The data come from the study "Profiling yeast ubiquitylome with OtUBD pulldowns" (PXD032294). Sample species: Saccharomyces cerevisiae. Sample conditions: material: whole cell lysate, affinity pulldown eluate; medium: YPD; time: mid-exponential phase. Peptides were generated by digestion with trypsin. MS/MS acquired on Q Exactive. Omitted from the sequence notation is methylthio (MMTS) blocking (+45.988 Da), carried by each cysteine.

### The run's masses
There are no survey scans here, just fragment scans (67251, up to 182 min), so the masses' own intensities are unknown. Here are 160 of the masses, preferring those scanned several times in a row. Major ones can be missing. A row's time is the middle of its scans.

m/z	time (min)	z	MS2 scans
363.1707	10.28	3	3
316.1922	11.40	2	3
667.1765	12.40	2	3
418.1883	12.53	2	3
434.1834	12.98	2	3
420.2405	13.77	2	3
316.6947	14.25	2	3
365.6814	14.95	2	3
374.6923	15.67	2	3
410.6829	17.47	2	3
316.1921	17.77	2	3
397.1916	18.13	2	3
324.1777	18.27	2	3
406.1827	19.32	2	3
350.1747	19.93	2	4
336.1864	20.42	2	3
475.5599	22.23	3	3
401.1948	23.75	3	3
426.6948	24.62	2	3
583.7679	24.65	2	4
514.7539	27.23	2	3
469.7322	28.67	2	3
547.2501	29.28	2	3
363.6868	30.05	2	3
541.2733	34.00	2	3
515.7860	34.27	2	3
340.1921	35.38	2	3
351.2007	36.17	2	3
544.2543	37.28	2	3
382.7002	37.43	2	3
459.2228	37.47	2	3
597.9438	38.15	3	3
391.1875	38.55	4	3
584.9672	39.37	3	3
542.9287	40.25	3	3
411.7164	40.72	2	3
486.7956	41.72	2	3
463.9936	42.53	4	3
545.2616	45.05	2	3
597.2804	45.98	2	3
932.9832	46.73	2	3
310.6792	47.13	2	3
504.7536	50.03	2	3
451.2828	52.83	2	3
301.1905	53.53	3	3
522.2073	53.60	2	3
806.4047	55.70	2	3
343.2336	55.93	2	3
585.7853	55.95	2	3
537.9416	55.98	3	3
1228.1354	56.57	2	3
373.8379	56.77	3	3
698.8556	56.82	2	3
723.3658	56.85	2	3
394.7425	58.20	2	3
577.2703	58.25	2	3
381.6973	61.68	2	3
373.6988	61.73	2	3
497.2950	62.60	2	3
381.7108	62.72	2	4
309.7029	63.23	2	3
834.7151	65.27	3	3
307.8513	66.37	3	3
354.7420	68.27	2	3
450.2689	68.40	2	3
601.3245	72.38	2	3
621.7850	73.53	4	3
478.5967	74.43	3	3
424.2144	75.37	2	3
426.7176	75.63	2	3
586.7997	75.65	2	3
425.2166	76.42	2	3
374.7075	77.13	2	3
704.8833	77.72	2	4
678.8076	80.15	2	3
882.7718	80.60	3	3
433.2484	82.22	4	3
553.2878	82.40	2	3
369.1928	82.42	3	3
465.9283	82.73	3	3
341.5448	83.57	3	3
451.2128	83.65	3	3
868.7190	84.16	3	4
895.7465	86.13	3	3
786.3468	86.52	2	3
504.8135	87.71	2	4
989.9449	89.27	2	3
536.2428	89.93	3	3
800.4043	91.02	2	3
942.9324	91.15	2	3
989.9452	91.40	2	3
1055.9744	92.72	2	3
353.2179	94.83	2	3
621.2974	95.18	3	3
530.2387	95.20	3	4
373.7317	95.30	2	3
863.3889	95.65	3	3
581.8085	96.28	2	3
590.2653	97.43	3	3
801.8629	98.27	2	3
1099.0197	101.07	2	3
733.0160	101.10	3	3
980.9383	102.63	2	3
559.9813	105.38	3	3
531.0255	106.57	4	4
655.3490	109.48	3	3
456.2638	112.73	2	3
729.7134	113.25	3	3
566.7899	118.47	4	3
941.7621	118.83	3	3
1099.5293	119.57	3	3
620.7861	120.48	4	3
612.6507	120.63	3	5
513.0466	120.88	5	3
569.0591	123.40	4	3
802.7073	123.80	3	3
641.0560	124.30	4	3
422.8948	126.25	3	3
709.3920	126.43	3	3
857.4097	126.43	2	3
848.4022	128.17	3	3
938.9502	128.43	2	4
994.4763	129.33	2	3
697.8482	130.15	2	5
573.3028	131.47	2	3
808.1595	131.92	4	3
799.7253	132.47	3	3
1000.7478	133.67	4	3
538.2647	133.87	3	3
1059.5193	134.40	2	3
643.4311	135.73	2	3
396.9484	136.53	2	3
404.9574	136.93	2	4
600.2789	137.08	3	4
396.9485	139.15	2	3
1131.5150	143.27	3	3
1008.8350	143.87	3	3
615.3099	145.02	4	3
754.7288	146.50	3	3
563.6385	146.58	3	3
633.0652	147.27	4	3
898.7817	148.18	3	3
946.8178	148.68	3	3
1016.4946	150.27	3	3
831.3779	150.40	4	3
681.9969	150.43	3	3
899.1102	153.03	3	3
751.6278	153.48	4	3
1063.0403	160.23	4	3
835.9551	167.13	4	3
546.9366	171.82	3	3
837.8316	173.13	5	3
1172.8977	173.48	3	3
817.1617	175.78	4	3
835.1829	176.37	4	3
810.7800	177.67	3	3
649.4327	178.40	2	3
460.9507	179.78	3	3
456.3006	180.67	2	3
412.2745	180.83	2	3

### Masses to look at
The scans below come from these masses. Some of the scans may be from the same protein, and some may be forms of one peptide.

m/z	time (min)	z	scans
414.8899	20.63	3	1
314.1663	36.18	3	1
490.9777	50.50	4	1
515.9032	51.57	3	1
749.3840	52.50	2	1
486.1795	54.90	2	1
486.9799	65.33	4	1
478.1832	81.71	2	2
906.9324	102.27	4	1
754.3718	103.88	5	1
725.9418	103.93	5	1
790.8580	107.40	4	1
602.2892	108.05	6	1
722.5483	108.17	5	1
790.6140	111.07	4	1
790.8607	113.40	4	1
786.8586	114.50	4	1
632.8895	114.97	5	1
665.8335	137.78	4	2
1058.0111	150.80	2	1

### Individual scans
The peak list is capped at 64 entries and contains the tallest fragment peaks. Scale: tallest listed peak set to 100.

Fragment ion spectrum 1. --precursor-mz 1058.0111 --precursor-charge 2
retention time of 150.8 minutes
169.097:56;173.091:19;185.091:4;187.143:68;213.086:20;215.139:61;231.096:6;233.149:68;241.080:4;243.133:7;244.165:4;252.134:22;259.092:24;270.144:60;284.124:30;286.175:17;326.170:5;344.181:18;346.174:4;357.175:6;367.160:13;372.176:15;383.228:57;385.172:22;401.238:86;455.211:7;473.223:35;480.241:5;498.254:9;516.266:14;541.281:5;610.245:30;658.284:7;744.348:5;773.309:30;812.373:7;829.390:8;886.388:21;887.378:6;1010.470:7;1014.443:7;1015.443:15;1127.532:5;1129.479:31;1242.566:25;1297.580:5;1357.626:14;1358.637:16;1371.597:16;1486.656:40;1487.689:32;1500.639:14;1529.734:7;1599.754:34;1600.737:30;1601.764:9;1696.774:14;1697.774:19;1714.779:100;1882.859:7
Top hit: TLEEINELYHDEIDPATL (very high)
Source protein: Inorganic phosphate transporter PHO84 (PHO84, P25297)
Peaks accounted for:
* 1714.779 = b14
* 401.238 = y4
* 187.143 = a2
* 233.149 = y2
* 215.139 = b2
* 270.144 = int(PAT)
* 383.228 = y4-H2O
* 169.097 = int(PA)
* 1486.656 = b12
* 473.223 = b4
* 1599.754 = b13
* 284.124 = int(DPA)
* 259.092 = int(EE)
* 385.172 = int(DPAT)
* 252.134 = int(PAT-H2O)
* 213.086 = int(DP)
* 1697.774 = b14-H2O M+1
* 173.091 = int(AT)
* 344.181 = b3
* 286.175 = y3-H2O
* 1358.637 = b11 M+1
* 372.176 = int(LEE)
* 1357.626 = b11
* 516.266 = y5
* 1696.774 = b14-H2O
* 498.254 = y5-H2O
* 829.390 = b7
* 1882.859 = b16
* 455.211 = b4-H2O
* 243.133 = int(LE)
* 812.373 = b7-NH3
* 1010.470 = y9
* 231.096 = int(EE-CO)
* 357.175 = int(EIN)
* 326.170 = b3-H2O
* 185.091 = int(DP-CO)
* 241.080 = int(EE-H2O)

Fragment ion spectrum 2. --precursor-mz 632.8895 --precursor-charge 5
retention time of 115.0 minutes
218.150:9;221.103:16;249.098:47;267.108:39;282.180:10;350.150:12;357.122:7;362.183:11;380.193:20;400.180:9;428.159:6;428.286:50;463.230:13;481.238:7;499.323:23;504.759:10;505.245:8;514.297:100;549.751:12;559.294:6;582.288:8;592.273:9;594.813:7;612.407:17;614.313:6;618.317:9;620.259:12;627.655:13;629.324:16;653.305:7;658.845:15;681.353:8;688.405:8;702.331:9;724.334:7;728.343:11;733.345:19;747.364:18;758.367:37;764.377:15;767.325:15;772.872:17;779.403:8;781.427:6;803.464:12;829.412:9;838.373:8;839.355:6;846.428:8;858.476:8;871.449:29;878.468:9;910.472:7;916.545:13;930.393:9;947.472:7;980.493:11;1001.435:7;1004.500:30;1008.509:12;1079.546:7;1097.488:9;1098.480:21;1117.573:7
Top hit: EHLTEGGN[Deamidated]M[Oxidation]AFHNHLNDFAHIEDPLER (low); or EHLTEGGNM[Oxidation]AFHN[Deamidated]HLNDFAHIEDPLER (very low); or EHLTEGGNM[Oxidation]AFHNHLNDFAHIEDPLER as its M+1 isotope (very low)
Source protein: Inorganic phosphate transporter PHO84 (PHO84, P25297), if the peptide is right
Peaks accounted for (best match):
* 514.297 = y4
* 249.098 = b2-H2O
* 267.108 = b2
* 758.367 = y6
* 871.449 = y7
* 380.193 = b3
* 629.324 = y5
* 463.230 = b4-H2O
* 1008.509 = y8
* 362.183 = b3-H2O
* 728.343 = y12^2
* 504.759 = y8^2
* 592.273 = b5-H2O
* 481.238 = b4
* 1079.546 = y9
* 839.355 = b8

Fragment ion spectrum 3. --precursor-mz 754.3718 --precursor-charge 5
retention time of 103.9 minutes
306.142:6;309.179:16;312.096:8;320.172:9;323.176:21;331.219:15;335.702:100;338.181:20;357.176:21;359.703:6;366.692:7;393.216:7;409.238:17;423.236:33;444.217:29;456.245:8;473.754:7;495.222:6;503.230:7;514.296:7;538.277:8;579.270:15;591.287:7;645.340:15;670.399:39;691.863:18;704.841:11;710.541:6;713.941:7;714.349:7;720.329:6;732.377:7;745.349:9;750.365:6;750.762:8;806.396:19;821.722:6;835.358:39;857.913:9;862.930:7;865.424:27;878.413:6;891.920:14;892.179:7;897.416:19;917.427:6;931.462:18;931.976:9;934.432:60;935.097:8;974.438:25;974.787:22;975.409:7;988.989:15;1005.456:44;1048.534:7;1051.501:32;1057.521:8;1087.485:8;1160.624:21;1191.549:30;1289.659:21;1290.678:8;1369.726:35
Top hit: SLHKEHLTEGGNMAFHNHLNDFAHIEDPLERR as its M+3 isotope (moderate); or SLHKEHLTEGGNMAFHN[Deamidated]HLNDFAHIEDPLERR as its M+2 isotope (very low)
Source protein: Inorganic phosphate transporter PHO84 (PHO84, P25297)
Peaks accounted for (best match):
* 335.702 = y5^2
* 670.399 = y5
* 423.236 = b7^2
* 338.181 = b3
* 806.396 = y13^2
* 897.416 = y23^3
* 691.863 = y11^2
* 931.462 = y15^2
* 331.219 = y2
* 320.172 = b3-H2O
* 538.277 = b9^2
* 732.377 = b6
* 393.216 = y6^2
* 366.692 = b6^2
* 862.930 = y14^2
* 473.754 = b8^2
* 750.365 = prec-NH3^5
* 878.413 = y22^3

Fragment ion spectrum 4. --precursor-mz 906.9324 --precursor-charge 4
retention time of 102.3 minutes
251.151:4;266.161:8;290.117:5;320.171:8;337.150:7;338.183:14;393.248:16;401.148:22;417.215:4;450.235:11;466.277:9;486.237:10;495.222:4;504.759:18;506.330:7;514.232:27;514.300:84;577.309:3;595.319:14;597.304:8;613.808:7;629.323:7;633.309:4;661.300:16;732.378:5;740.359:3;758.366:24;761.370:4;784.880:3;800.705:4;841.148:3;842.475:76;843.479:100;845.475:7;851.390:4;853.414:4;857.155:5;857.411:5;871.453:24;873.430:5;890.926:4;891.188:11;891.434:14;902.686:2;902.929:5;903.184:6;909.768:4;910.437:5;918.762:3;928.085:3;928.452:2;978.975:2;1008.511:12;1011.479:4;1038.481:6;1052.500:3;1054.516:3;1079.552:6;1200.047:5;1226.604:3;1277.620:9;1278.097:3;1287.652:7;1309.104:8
Top hit: SLHKEHLTEGGNM[Oxidation]AFHNHLNDFAHIEDPLER (very high)
Source protein: Inorganic phosphate transporter PHO84 (PHO84, P25297)
Peaks accounted for:
* 514.300 = y4
* 871.453 = y7
* 758.366 = y6
* 504.759 = y8^2
* 338.183 = b3
* 595.319 = b5
* 1008.511 = y8
* 466.277 = b4
* 320.171 = b3-H2O
* 1309.104 = b23^2
* 629.323 = y5
* 845.475 = b7
* 613.808 = y10^2
* 903.184 = prec-NH3^4 M+2
* 1079.552 = y9
* 732.378 = b6
* 902.929 = prec-NH3^4 M+1
* 1200.047 = b21^2
* 910.437 = y15^2
* 761.370 = b14^2
* 495.222 = int(HIED)
* 853.414 = y14^2
* 890.926 = prec-CH4SO^4
* 740.359 = y6-H2O
* 577.309 = b5-H2O
* 1052.500 = y17^2
* 1226.604 = y10
* 918.762 = b24^3
* 784.880 = y13^2
* 902.686 = prec-NH3^4
* 978.975 = y16^2

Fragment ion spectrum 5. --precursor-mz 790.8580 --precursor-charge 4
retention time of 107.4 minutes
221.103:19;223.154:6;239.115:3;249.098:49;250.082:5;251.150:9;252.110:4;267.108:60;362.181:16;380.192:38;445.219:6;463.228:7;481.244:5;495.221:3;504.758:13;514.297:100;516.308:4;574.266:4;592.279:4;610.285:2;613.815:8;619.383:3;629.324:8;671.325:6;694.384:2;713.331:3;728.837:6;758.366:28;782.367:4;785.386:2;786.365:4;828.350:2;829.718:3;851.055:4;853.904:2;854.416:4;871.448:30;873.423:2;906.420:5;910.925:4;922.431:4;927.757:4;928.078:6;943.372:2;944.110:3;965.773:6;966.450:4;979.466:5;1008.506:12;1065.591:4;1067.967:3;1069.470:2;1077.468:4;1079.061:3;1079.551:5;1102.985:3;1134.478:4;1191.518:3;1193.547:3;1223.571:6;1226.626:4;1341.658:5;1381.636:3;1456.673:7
Against scan 4, this peptide measures about 464.30 Da lighter. The peaks in common include that scan's y5, y6, y7, y8, y8^2, y9, y10 and y10^2.
Top hit: EHLTEGGNM[Oxidation]AFHNHLN[Deamidated]DFAHIEDPLER (very high)
Source protein: Inorganic phosphate transporter PHO84 (PHO84, P25297)
Peaks accounted for:
* 514.297 = y4
* 267.108 = b2
* 249.098 = b2-H2O
* 380.192 = b3
* 871.448 = y7
* 758.366 = y6
* 362.181 = b3-H2O
* 504.758 = y8^2
* 1008.506 = y8
* 251.150 = int(HL)
* 613.815 = y10^2
* 629.324 = y5
* 463.228 = b4-H2O
* 1456.673 = y12
* 223.154 = int(HL-CO)
* 671.325 = y11^2
* 728.837 = y12^2
* 1079.551 = y9
* 979.466 = y16^2
* 1341.658 = y11
* 481.244 = b4
* 786.365 = prec-H2O^4
* 854.416 = y7-NH3
* 927.757 = y24^3
* 252.110 = int(HN)
* 1226.626 = y10
* 851.055 = y22^3
* 592.279 = b5-H2O
* 910.925 = y15^2
* 239.115 = a2
* 495.221 = int(HIED)
* 1067.967 = b19-H2O^2
* 610.285 = b5
* 853.904 = y14^2
* 785.386 = y13^2

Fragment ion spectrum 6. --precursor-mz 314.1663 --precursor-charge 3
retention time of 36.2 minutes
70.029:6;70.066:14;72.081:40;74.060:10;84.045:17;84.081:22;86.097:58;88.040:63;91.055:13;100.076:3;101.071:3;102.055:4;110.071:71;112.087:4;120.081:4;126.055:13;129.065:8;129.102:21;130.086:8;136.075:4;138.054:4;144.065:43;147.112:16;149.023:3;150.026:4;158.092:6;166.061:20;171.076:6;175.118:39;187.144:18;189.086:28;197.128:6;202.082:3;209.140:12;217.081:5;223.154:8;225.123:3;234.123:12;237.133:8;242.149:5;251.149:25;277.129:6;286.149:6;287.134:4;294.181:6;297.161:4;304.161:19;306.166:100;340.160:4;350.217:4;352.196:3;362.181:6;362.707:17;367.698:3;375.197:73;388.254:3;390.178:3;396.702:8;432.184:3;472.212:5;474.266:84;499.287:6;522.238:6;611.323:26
Top hit: DTIHVAER (very high)
Source protein: Inorganic phosphate transporter PHO84 (PHO84, P25297)
Peaks accounted for:
* 306.166 = y5^2
* 474.266 = y4
* 375.197 = y3
* 110.071 = imm. H
* 88.040 = a1
* 86.097 = imm. L/I
* 72.081 = imm. V
* 175.118 = y1
* 189.086 = a2
* 611.323 = y5
* 251.149 = int(IH)
* 304.161 = y2
* 362.707 = y6^2
* 84.045 = imm. E-H2O
* 209.140 = int(HV-CO)
* 74.060 = imm. T
* 223.154 = int(IH-CO)
* 237.133 = int(HV)
* 158.092 = y1-NH3
* 286.149 = y2-H2O
* 217.081 = b2
* 350.217 = int(IHV)
* 112.087 = imm. R-NH3
* 297.161 = y5-H2O^2
* 102.055 = imm. E
* 287.134 = y2-NH3
* 352.196 = int(TIH)

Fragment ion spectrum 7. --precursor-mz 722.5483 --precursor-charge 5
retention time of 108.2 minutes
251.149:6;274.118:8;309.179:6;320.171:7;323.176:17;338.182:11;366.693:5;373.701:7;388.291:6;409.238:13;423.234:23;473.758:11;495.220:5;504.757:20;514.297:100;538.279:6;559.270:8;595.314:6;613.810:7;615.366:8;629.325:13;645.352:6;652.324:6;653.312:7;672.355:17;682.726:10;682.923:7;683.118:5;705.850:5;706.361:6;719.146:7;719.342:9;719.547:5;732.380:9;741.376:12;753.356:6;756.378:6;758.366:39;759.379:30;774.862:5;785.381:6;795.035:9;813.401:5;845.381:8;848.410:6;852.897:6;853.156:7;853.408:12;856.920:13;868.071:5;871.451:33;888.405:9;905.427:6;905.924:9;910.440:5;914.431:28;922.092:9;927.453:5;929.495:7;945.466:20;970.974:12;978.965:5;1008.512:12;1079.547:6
Relative to scan 4, this peptide measures about 16.00 Da lighter. Shared peaks include that scan's y7, y8, y8^2, y9, y10^2, y14^2, y15^2 and y16^2. Moved by the same mass, divided by the ion's charge: scan 4's b14^2 to 753.356.
Top hit: SLHKEHLTEGGNMAFHNHLNDFAHIEDPLER (very high)
Source protein: Inorganic phosphate transporter PHO84 (PHO84, P25297)
Peaks accounted for:
* 514.297 = y4
* 758.366 = y6
* 871.451 = y7
* 423.234 = b7^2
* 504.757 = y8^2
* 629.325 = y5
* 1008.512 = y8
* 853.408 = y14^2
* 338.182 = b3
* 473.758 = b8^2
* 922.092 = y24^3
* 795.035 = b21^3
* 732.380 = b6
* 719.342 = y12-H2O^2
* 888.405 = y23^3
* 845.381 = y22^3
* 719.146 = prec-NH3^5
* 613.810 = y10^2
* 320.171 = b3-H2O
* 753.356 = b14^2
* 251.149 = int(LH)
* 538.279 = b9^2
* 652.324 = b12^2
* 1079.547 = y9
* 595.314 = b5
* 910.440 = y15^2
* 978.965 = y16^2
* 366.693 = b6^2
* 495.220 = int(HIED)

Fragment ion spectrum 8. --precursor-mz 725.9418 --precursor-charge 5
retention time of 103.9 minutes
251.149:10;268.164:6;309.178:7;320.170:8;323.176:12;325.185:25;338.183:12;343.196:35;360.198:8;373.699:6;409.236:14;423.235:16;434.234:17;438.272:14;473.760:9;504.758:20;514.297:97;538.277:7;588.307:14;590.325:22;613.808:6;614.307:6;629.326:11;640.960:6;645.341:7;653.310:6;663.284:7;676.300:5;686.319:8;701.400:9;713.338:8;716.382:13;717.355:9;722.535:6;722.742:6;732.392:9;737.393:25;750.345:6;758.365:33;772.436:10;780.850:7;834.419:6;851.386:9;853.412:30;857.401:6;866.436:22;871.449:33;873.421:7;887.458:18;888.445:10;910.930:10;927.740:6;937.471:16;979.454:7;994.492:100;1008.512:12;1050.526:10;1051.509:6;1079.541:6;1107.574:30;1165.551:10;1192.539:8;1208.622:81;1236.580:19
Compared with scan 4, this peptide measures about 0.97 Da heavier. Recurring here: that scan's y5, y6, y7, y8, y8^2, y9, y10^2 and y14^2. Moved by the same mass, divided by the ion's charge: that scan's y15^2 to 910.930, y16^2 to 979.454.
Top hit: SLHKEHLTEGGNM[Oxidation]AFHN[Deamidated]HLNDFAHIEDPLER (moderate); or SLHKEHLTEGGNM[Oxidation]AFHNHLN[Deamidated]DFAHIEDPLER (very low)
Source protein: Inorganic phosphate transporter PHO84 (PHO84, P25297)
Peaks accounted for (best match):
* 514.297 = y4
* 1208.622 = y10-H2O
* 758.365 = y6
* 871.449 = y7
* 853.412 = y14^2
* 504.758 = y8^2
* 423.235 = b7^2
* 338.183 = b3
* 1008.512 = y8
* 629.326 = y5
* 910.930 = y15^2
* 251.149 = int(LH)
* 473.760 = b8^2
* 732.392 = b6
* 320.170 = b3-H2O
* 538.277 = b9^2
* 979.454 = y16^2
* 614.307 = y10^2 M+1
* 722.742 = prec-NH3^5 M+1
* 613.808 = y10^2
* 722.535 = prec-NH3^5
* 927.740 = y24^3
* 1079.541 = y9
* 653.310 = y16^3
* 640.960 = b17^3

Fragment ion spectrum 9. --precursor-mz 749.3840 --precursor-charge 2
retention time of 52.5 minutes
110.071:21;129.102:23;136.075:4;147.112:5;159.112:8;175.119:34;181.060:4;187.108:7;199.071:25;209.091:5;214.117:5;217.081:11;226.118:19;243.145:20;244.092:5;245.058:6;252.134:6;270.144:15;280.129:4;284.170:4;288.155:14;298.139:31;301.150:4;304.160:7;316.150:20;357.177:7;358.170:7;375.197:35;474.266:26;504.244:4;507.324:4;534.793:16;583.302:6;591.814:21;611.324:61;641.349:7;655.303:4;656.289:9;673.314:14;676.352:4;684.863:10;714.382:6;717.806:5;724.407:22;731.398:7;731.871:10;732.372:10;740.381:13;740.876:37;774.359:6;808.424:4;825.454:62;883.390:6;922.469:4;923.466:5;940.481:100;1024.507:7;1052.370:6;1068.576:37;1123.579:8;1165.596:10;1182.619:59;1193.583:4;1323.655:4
Against scan 6, this peptide measures about 557.28 Da heavier. The peaks in common include scan 6's y1, y2, y3, y4 and y5. Moved by the same mass, divided by the ion's charge: that scan's b2 to 774.359 (b7 here), y6^2 to 641.349 (y11^2 here).
Top hit: [Acetyl]-SSVNKDTIHVAER (very high)
Source protein: Inorganic phosphate transporter PHO84 (PHO84, P25297)
Peaks accounted for:
* 940.481 = y8
* 825.454 = y7
* 611.324 = y5
* 1182.619 = y10
* 740.876 = prec-NH3^2
* 1068.576 = y9
* 375.197 = y3
* 175.119 = y1
* 298.139 = b3-H2O
* 474.266 = y4
* 199.071 = b2-H2O
* 724.407 = y6
* 110.071 = imm. H
* 591.814 = y10^2
* 316.150 = b3
* 243.145 = int(NK)
* 534.793 = y9^2
* 288.155 = a3
* 673.314 = b6
* 740.381 = prec-H2O^2
* 217.081 = b2
* 1165.596 = y10-NH3
* 684.863 = y12^2
* 656.289 = b6-NH3
* 1123.579 = b10
* 159.112 = int(SV-CO)
* 304.160 = y2
* 1024.507 = b9
* 641.349 = y11^2
* 358.170 = y3-NH3
* 187.108 = int(SV)
* 583.302 = y10-NH3^2
* 774.359 = b7
* 214.117 = int(VN)
* 923.466 = y8-H2O M+1
* 676.352 = y12-NH3^2
* 504.244 = b9-NH3^2
* 808.424 = y7-NH3
* 922.469 = y8-H2O
* 655.303 = b6-H2O
* 1323.655 = b12
* 301.150 = int(SVN)

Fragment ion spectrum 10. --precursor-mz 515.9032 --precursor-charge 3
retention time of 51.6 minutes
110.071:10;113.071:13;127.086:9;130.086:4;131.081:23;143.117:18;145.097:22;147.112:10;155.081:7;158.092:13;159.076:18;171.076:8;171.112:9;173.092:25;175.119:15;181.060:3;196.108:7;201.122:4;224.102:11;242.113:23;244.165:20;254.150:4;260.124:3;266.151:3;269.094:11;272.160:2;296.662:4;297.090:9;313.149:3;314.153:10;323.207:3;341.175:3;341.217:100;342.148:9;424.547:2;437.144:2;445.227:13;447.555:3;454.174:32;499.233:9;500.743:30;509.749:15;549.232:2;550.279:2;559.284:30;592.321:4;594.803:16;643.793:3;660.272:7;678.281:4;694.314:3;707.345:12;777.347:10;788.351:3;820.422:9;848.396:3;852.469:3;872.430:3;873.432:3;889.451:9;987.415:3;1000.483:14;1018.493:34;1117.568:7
Top hit: ASTAVES[Phospho]LDNHPPK (very high)
Source protein: Inorganic phosphate transporter PHO84 (PHO84, P25297)
Peaks accounted for:
* 341.217 = y3
* 1018.493 = y9-H3PO4
* 559.284 = y10-H3PO4^2
* 173.092 = int(TA)
* 131.081 = a2
* 242.113 = b3-H2O
* 145.097 = int(TA-CO)
* 244.165 = y2
* 159.076 = b2
* 594.803 = y11-H3PO4^2
* 509.749 = y9-H3PO4^2
* 445.227 = y8-H3PO4^2
* 707.345 = y6
* 110.071 = imm. H
* 147.112 = y1
* 820.422 = y7
* 171.112 = y3^2
* 889.451 = y8-H3PO4
* 155.081 = int(TA-H2O)
* 1117.568 = y10-H3PO4
* 592.321 = y5
* 254.150 = int(TAV-H2O)
* 296.662 = y5^2
* 130.086 = y1-NH3
* 260.124 = b3
* 323.207 = y3-H2O
* 643.793 = y11^2
* 313.149 = b4-H2O
* 694.314 = y12^2
* 272.160 = int(TAV)

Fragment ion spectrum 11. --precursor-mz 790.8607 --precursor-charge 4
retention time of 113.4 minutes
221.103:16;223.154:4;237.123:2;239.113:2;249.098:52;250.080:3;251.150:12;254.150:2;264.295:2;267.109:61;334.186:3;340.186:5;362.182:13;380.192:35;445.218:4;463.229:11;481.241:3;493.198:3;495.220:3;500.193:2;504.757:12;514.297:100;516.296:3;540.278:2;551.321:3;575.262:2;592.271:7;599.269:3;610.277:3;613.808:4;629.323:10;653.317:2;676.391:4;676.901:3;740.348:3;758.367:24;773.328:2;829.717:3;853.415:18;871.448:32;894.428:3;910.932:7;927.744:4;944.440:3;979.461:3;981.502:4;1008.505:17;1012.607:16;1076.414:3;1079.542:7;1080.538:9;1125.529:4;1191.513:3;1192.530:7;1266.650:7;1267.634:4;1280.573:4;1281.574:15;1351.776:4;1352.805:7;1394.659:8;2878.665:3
The same precursor as scan 5, but 6 min later. A modification may sit on another residue here, which would move the fragments between the two sites. The peaks in common include that scan's y7, y8, y8^2, y9, y10^2, y15^2, y16^2 and y24^3.
Top hit: EHLTEGGNM[Oxidation]AFHN[Deamidated]HLNDFAHIEDPLER (high); or EHLTEGGNM[Oxidation]AFHNHLN[Deamidated]DFAHIEDPLER (very low)
Source protein: Inorganic phosphate transporter PHO84 (PHO84, P25297)
Peaks accounted for (best match):
* 514.297 = y4
* 267.109 = b2
* 249.098 = b2-H2O
* 380.192 = b3
* 871.448 = y7
* 758.367 = y6
* 853.415 = y14^2
* 1008.505 = y8
* 362.182 = b3-H2O
* 504.757 = y8^2
* 251.150 = int(HL)
* 463.229 = b4-H2O
* 629.323 = y5
* 1080.538 = y9 M+1
* 910.932 = y15^2
* 592.271 = b5-H2O
* 1079.542 = y9
* 340.186 = int(PLE)
* 223.154 = int(HL-CO)
* 927.744 = y24^3
* 613.808 = y10^2
* 610.277 = b5
* 979.461 = y16^2
* 740.348 = y6-H2O
* 493.198 = b9^2
* 495.220 = int(HIED)
* 481.241 = b4
* 239.113 = a2
* 540.278 = y9^2
* 653.317 = y16^3

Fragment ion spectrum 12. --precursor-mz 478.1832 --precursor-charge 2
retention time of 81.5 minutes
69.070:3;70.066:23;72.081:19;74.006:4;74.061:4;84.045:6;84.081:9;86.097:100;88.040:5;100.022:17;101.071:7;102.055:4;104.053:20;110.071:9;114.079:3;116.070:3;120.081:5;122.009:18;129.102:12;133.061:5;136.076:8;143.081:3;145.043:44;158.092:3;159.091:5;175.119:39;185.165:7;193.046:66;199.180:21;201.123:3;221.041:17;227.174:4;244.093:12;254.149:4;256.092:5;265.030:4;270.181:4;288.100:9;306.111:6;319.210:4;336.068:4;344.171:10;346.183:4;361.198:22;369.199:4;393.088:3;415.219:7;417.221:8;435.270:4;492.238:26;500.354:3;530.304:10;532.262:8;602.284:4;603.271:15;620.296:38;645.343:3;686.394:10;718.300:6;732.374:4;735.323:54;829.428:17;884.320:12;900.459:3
Top hit: ACDQMWR (very high)
Source protein: Inorganic phosphate transporter PHO84 (PHO84, P25297)
Peaks accounted for:
* 193.046 = a2
* 735.323 = y5
* 175.119 = y1
* 620.296 = y4
* 492.238 = y3
* 361.198 = y2
* 104.053 = imm. M
* 221.041 = b2
* 603.271 = y4-NH3
* 884.320 = y6
* 244.093 = int(DQ)
* 344.171 = y2-NH3
* 101.071 = imm. Q
* 84.045 = imm. Q-NH3
* 718.300 = y5-NH3
* 159.091 = imm. W
* 88.040 = imm. D
* 602.284 = y4-H2O
* 265.030 = int(CD)
* 336.068 = b3
* 393.088 = int(CDQ)
* 158.092 = y1-NH3

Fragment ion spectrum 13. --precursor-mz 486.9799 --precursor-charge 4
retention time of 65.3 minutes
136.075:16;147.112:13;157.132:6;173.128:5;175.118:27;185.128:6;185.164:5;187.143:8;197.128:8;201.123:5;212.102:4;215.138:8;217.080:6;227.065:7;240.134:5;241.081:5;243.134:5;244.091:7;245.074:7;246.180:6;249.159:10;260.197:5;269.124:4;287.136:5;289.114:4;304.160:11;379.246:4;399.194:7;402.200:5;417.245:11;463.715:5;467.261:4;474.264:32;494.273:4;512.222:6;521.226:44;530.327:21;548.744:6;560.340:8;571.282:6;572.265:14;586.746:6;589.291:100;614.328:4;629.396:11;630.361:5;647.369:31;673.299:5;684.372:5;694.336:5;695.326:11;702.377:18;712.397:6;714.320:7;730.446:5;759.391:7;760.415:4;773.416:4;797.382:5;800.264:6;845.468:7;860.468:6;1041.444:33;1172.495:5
Top hit: KIHDTSDEDMAIN[Deamidated]GLER (very high)
Source protein: Inorganic phosphate transporter PHO84 (PHO84, P25297)
Peaks accounted for:
* 589.291 = y5
* 521.226 = b9^2
* 1041.444 = b9
* 474.264 = y4
* 175.118 = y1
* 702.377 = y6
* 572.265 = y5-NH3
* 417.245 = y3
* 304.160 = y2
* 215.138 = int(LE-CO)
* 227.065 = int(DE-H2O)
* 245.074 = int(DE)
* 399.194 = b7^2
* 571.282 = y5-H2O
* 157.132 = int(AI-CO)
* 185.128 = int(AI)
* 512.222 = b9-H2O^2
* 586.746 = b10^2
* 217.080 = int(DT)
* 287.136 = y2-NH3
* 243.134 = int(LE)
* 797.382 = b7
* 1172.495 = b10
* 463.715 = b8^2
* 684.372 = y6-H2O
* 494.273 = b4
* 379.246 = b3
* 773.416 = y7

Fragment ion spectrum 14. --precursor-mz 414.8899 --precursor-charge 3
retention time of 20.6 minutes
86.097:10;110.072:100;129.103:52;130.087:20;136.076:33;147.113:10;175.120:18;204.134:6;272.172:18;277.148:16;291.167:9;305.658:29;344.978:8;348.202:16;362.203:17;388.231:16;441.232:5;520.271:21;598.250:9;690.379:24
Top hit: RSTAHGISAASGK (very high)
Source protein: Inorganic phosphate transporter PHO84 (PHO84, P25297)
Peaks accounted for:
* 110.072 = imm. H
* 129.103 = y1-H2O
* 305.658 = b6^2
* 690.379 = y8
* 520.271 = y6
* 130.087 = y1-NH3
* 362.203 = y4
* 277.148 = b5^2
* 86.097 = imm. L/I
* 147.113 = y1
* 291.167 = y3
* 204.134 = y2
* 441.232 = b9^2

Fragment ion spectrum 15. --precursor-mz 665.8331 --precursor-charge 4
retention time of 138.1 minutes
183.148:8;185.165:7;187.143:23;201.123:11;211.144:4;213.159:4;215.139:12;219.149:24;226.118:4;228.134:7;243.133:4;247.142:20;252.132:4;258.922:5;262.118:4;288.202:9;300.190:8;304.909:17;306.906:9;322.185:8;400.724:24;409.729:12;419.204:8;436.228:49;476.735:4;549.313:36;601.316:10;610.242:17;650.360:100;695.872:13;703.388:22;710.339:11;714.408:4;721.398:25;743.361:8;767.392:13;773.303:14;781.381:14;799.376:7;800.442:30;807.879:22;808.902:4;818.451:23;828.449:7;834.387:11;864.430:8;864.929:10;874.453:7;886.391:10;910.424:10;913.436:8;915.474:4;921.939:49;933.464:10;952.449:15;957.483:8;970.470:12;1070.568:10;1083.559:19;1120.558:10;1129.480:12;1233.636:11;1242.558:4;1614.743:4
Top hit: KTLEEINELYHDEIDPATLNFR (very high)
Source protein: Inorganic phosphate transporter PHO84 (PHO84, P25297)
Peaks accounted for:
* 650.360 = y5
* 921.939 = b15^2
* 436.228 = y3
* 549.313 = y4
* 800.442 = y7-H2O
* 721.398 = y6
* 400.724 = y7-H2O^2
* 818.451 = y7
* 187.143 = int(TL-CO)
* 703.388 = y6-H2O
* 807.879 = b13^2
* 409.729 = y7^2
* 215.139 = int(TL)
* 970.470 = b16^2
* 1233.636 = b10
* 1070.568 = b9
* 601.316 = b5
* 864.929 = b14^2 M+1
* 933.464 = y8
* 743.361 = b12^2
* 322.185 = y2
* 913.436 = b15-NH3^2
* 957.483 = b8
* 419.204 = y3-NH3
* 864.430 = b14^2
* 228.134 = int(IN)
* 799.376 = b13-NH3^2
* 828.449 = b7
* 243.133 = int(LE)
* 915.474 = y8-H2O
* 714.408 = b6
* 262.118 = int(NF)
* 1614.743 = b13

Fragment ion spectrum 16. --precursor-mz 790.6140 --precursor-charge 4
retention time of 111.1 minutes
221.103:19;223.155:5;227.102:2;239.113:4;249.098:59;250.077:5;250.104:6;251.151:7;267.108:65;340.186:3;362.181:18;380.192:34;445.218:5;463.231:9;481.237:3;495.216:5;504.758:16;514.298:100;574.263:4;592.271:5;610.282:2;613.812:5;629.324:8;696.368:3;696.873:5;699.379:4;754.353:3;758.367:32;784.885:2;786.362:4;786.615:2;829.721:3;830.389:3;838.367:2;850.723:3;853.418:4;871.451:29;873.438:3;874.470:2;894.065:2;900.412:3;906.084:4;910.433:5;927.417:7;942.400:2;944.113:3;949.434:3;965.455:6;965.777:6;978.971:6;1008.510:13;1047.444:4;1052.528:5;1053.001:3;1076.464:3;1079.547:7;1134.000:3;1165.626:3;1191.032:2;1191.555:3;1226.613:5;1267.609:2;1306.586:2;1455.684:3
Relative to scan 5, the neutral mass is about 0.98 Da lighter. Recurring here: scan 5's y5, y6, y7, y8, y8^2, y9, y10 and y10^2. Shifted by that mass, divided by the ion's charge: that scan's y12 to 1455.684, y13^2 to 784.885, y14^2 to 853.418, y15^2 to 910.433, y16^2 to 978.971.
Top hit: EHLTEGGNM[Oxidation]AFHNHLNDFAHIEDPLER (very high)
Source protein: Inorganic phosphate transporter PHO84 (PHO84, P25297)
Peaks accounted for:
* 514.298 = y4
* 267.108 = b2
* 249.098 = b2-H2O
* 380.192 = b3
* 758.367 = y6
* 871.451 = y7
* 362.181 = b3-H2O
* 504.758 = y8^2
* 1008.510 = y8
* 463.231 = b4-H2O
* 629.324 = y5
* 251.151 = int(HL)
* 1079.547 = y9
* 927.417 = y24^3
* 978.971 = y16^2
* 910.433 = y15^2
* 592.271 = b5-H2O
* 613.812 = y10^2
* 495.216 = int(HIED)
* 1226.613 = y10
* 223.155 = int(HL-CO)
* 786.362 = prec-NH3^4
* 853.418 = y14^2
* 239.113 = a2
* 481.237 = b4
* 340.186 = int(PLE)
* 850.723 = y22^3
* 1076.464 = b19^2
* 1455.684 = y12
* 784.885 = y13^2
* 838.367 = b8
* 786.615 = prec-NH3^4 M+1
* 610.282 = b5

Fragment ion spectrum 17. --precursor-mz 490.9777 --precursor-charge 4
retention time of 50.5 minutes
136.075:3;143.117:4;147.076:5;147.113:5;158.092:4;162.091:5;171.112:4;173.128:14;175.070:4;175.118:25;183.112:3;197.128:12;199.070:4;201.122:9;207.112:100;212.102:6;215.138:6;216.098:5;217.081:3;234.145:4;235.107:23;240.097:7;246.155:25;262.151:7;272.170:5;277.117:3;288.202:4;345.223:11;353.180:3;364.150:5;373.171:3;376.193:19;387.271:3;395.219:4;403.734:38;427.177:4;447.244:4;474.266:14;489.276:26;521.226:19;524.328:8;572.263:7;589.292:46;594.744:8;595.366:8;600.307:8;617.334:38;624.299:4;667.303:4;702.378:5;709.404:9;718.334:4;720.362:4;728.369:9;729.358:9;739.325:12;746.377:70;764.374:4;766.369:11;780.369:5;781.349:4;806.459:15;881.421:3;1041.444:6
Against scan 13, this peptide measures about 15.99 Da heavier. The peaks in common include that scan's b9, b9^2, y1, y4, y5 and y6. Moved by the same mass, divided by the ion's charge: that scan's b10^2 to 594.744.
Top hit: KIHDTSDEDM[Oxidation]AIN[Deamidated]GLER (high)
Source protein: Inorganic phosphate transporter PHO84 (PHO84, P25297)
Peaks accounted for:
* 589.292 = y5
* 175.118 = y1
* 521.226 = b9^2
* 474.266 = y4
* 594.744 = b10^2
* 572.263 = y5-NH3
* 1041.444 = b9
* 702.378 = y6
* 158.092 = y1-NH3

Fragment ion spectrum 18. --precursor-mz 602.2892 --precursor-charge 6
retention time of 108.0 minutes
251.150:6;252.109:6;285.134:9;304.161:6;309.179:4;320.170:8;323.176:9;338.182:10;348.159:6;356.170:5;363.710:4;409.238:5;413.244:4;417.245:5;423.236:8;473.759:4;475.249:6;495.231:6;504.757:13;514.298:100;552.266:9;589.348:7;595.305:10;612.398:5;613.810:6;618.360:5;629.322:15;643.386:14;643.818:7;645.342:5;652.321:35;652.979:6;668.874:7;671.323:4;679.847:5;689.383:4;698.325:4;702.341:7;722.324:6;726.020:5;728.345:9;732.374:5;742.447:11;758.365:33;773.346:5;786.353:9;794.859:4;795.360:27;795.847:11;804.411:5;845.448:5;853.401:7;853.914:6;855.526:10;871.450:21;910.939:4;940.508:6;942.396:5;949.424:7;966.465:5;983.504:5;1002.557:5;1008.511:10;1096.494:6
The same neutral mass as scan 7, at another charge and at about the same time. Recurring here: that scan's b12^2, y4, y5, y6, y7, y8, y8^2 and y10^2.
Top hit: SLHKEHLTEGGNMAFHNHLNDFAHIEDPLER (very high)
Source protein: Inorganic phosphate transporter PHO84 (PHO84, P25297)
Peaks accounted for:
* 514.298 = y4
* 652.321 = b12^2
* 758.365 = y6
* 871.450 = y7
* 629.322 = y5
* 504.757 = y8^2
* 595.305 = b11^2
* 1008.511 = y8
* 338.182 = b3
* 728.345 = y12^2
* 285.134 = int(FH)
* 320.170 = b3-H2O
* 423.236 = b7^2
* 252.109 = int(HN)
* 251.150 = int(LH)
* 652.979 = y16^3
* 613.810 = y10^2
* 304.161 = y2
* 356.170 = int(AFH)
* 732.374 = b6
* 417.245 = y3
* 473.759 = b8^2
* 671.323 = y11^2

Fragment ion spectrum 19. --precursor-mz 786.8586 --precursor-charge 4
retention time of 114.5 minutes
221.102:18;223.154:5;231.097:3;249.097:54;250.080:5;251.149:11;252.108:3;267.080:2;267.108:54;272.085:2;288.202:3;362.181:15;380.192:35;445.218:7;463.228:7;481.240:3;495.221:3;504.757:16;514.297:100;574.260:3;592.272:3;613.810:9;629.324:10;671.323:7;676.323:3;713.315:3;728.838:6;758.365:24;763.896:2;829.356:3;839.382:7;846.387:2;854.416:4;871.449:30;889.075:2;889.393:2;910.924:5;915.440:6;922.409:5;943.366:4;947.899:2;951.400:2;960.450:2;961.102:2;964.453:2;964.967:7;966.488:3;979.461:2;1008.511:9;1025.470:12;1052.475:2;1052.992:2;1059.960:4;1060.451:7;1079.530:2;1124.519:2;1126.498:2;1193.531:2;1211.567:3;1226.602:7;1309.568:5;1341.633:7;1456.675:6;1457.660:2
Relative to scan 5, the neutral mass is about 16.00 Da lighter. The peaks in common include that scan's y10, y10^2, y11, y11^2, y12, y12^2, y15^2 and y16^2. Shifted by that mass, divided by the ion's charge: scan 5's y24^3 to 922.409.
Top hit: EHLTEGGNMAFHNHLN[Deamidated]DFAHIEDPLER (very high)
Source protein: Inorganic phosphate transporter PHO84 (PHO84, P25297)
Peaks accounted for:
* 514.297 = y4
* 267.108 = b2
* 249.097 = b2-H2O
* 380.192 = b3
* 871.449 = y7
* 758.365 = y6
* 504.757 = y8^2
* 362.181 = b3-H2O
* 251.149 = int(HL)
* 629.324 = y5
* 1008.511 = y8
* 613.810 = y10^2
* 463.228 = b4-H2O
* 839.382 = b22^3
* 1226.602 = y10
* 671.323 = y11^2
* 1060.451 = b19-NH3^2
* 1341.633 = y11
* 1456.675 = y12
* 728.838 = y12^2
* 922.409 = y24^3
* 910.924 = y15^2
* 223.154 = int(HL-CO)
* 854.416 = y7-NH3
* 1059.960 = b19-H2O^2
* 592.272 = b5-H2O
* 481.240 = b4
* 495.221 = int(HIED)
* 252.108 = int(HN)
* 231.097 = int(TE)
* 1079.530 = y9
* 951.400 = b9-H2O
* 979.461 = y16^2
* 1052.992 = y17^2

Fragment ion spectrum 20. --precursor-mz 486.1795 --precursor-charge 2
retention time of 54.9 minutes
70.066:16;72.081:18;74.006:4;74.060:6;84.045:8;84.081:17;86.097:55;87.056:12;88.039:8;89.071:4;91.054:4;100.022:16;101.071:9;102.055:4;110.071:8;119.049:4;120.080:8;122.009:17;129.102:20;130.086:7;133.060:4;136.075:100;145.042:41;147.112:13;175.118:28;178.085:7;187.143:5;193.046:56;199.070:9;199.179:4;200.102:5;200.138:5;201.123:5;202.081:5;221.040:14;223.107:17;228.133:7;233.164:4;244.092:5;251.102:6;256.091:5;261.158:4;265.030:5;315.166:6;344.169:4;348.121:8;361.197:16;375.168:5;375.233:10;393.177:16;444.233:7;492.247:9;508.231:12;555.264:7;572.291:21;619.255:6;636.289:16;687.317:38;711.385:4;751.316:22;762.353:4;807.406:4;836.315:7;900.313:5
Compared with scan 12, the neutral mass is about 15.99 Da heavier. Shared peaks include that scan's b2, y1 and y2. Moved by the same mass: that scan's y3 to 508.231, y4 to 636.289, y5 to 751.316, y6 to 900.313.
Top hit: ACDQM[Oxidation]WR (very high)
Source protein: Inorganic phosphate transporter PHO84 (PHO84, P25297)
Peaks accounted for:
* 193.046 = a2
* 687.317 = y5-CH4SO
* 175.118 = y1
* 751.316 = y5
* 572.291 = y4-CH4SO
* 361.197 = y2
* 636.289 = y4
* 221.040 = b2
* 508.231 = y3
* 101.071 = imm. Q
* 84.045 = imm. Q-NH3
* 88.039 = imm. D
* 444.233 = y3-CH4SO
* 836.315 = y6-CH4SO
* 900.313 = y6
* 344.169 = y2-NH3

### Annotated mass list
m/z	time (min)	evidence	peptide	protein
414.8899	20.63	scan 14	RSTAHGISAASGK	PHO84
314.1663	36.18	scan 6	DTIHVAER	PHO84
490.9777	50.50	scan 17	KIHDTSDEDM[Oxidation]AIN[Deamidated]GLER	PHO84
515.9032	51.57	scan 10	ASTAVES[Phospho]LDNHPPK	PHO84
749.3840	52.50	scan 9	[Acetyl]-SSVNKDTIHVAER	PHO84
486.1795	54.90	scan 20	ACDQM[Oxidation]WR	PHO84
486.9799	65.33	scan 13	KIHDTSDEDMAIN[Deamidated]GLER	PHO84
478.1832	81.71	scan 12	ACDQMWR	PHO84
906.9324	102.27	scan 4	SLHKEHLTEGGNM[Oxidation]AFHNHLNDFAHIEDPLER	PHO84
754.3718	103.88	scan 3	SLHKEHLTEGGNMAFHNHLNDFAHIEDPLERR as its M+3 isotope (uncertain)	PHO84
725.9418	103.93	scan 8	SLHKEHLTEGGNM[Oxidation]AFHN[Deamidated]HLNDFAHIEDPLER (site uncertain)	PHO84
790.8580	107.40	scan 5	EHLTEGGNM[Oxidation]AFHNHLN[Deamidated]DFAHIEDPLER	PHO84
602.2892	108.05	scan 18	SLHKEHLTEGGNMAFHNHLNDFAHIEDPLER	PHO84
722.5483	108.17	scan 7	SLHKEHLTEGGNMAFHNHLNDFAHIEDPLER	PHO84
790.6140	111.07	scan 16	EHLTEGGNM[Oxidation]AFHNHLNDFAHIEDPLER	PHO84
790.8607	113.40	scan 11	EHLTEGGNM[Oxidation]AFHN[Deamidated]HLNDFAHIEDPLER (site uncertain)	PHO84
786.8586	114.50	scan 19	EHLTEGGNMAFHNHLN[Deamidated]DFAHIEDPLER	PHO84
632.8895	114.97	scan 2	EHLTEGGN[Deamidated]M[Oxidation]AFHNHLNDFAHIEDPLER (only a guess)	PHO84, if the peptide is right
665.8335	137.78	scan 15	KTLEEINELYHDEIDPATLNFR	PHO84
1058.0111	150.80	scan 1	TLEEINELYHDEIDPATL	PHO84

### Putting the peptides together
- Scans 1, 3, 4, 5, 6, 7, 8, 9, 10, 11, 12, 13, 14, 15, 16, 17, 18, 19 and 20: 11 peptides of Inorganic phosphate transporter PHO84 (PHO84, P25297). These scans cover residues 2-46, 244-250, 298-328, 480-492 and 548-569 of its 587 residues. Scan 2 may belong here too.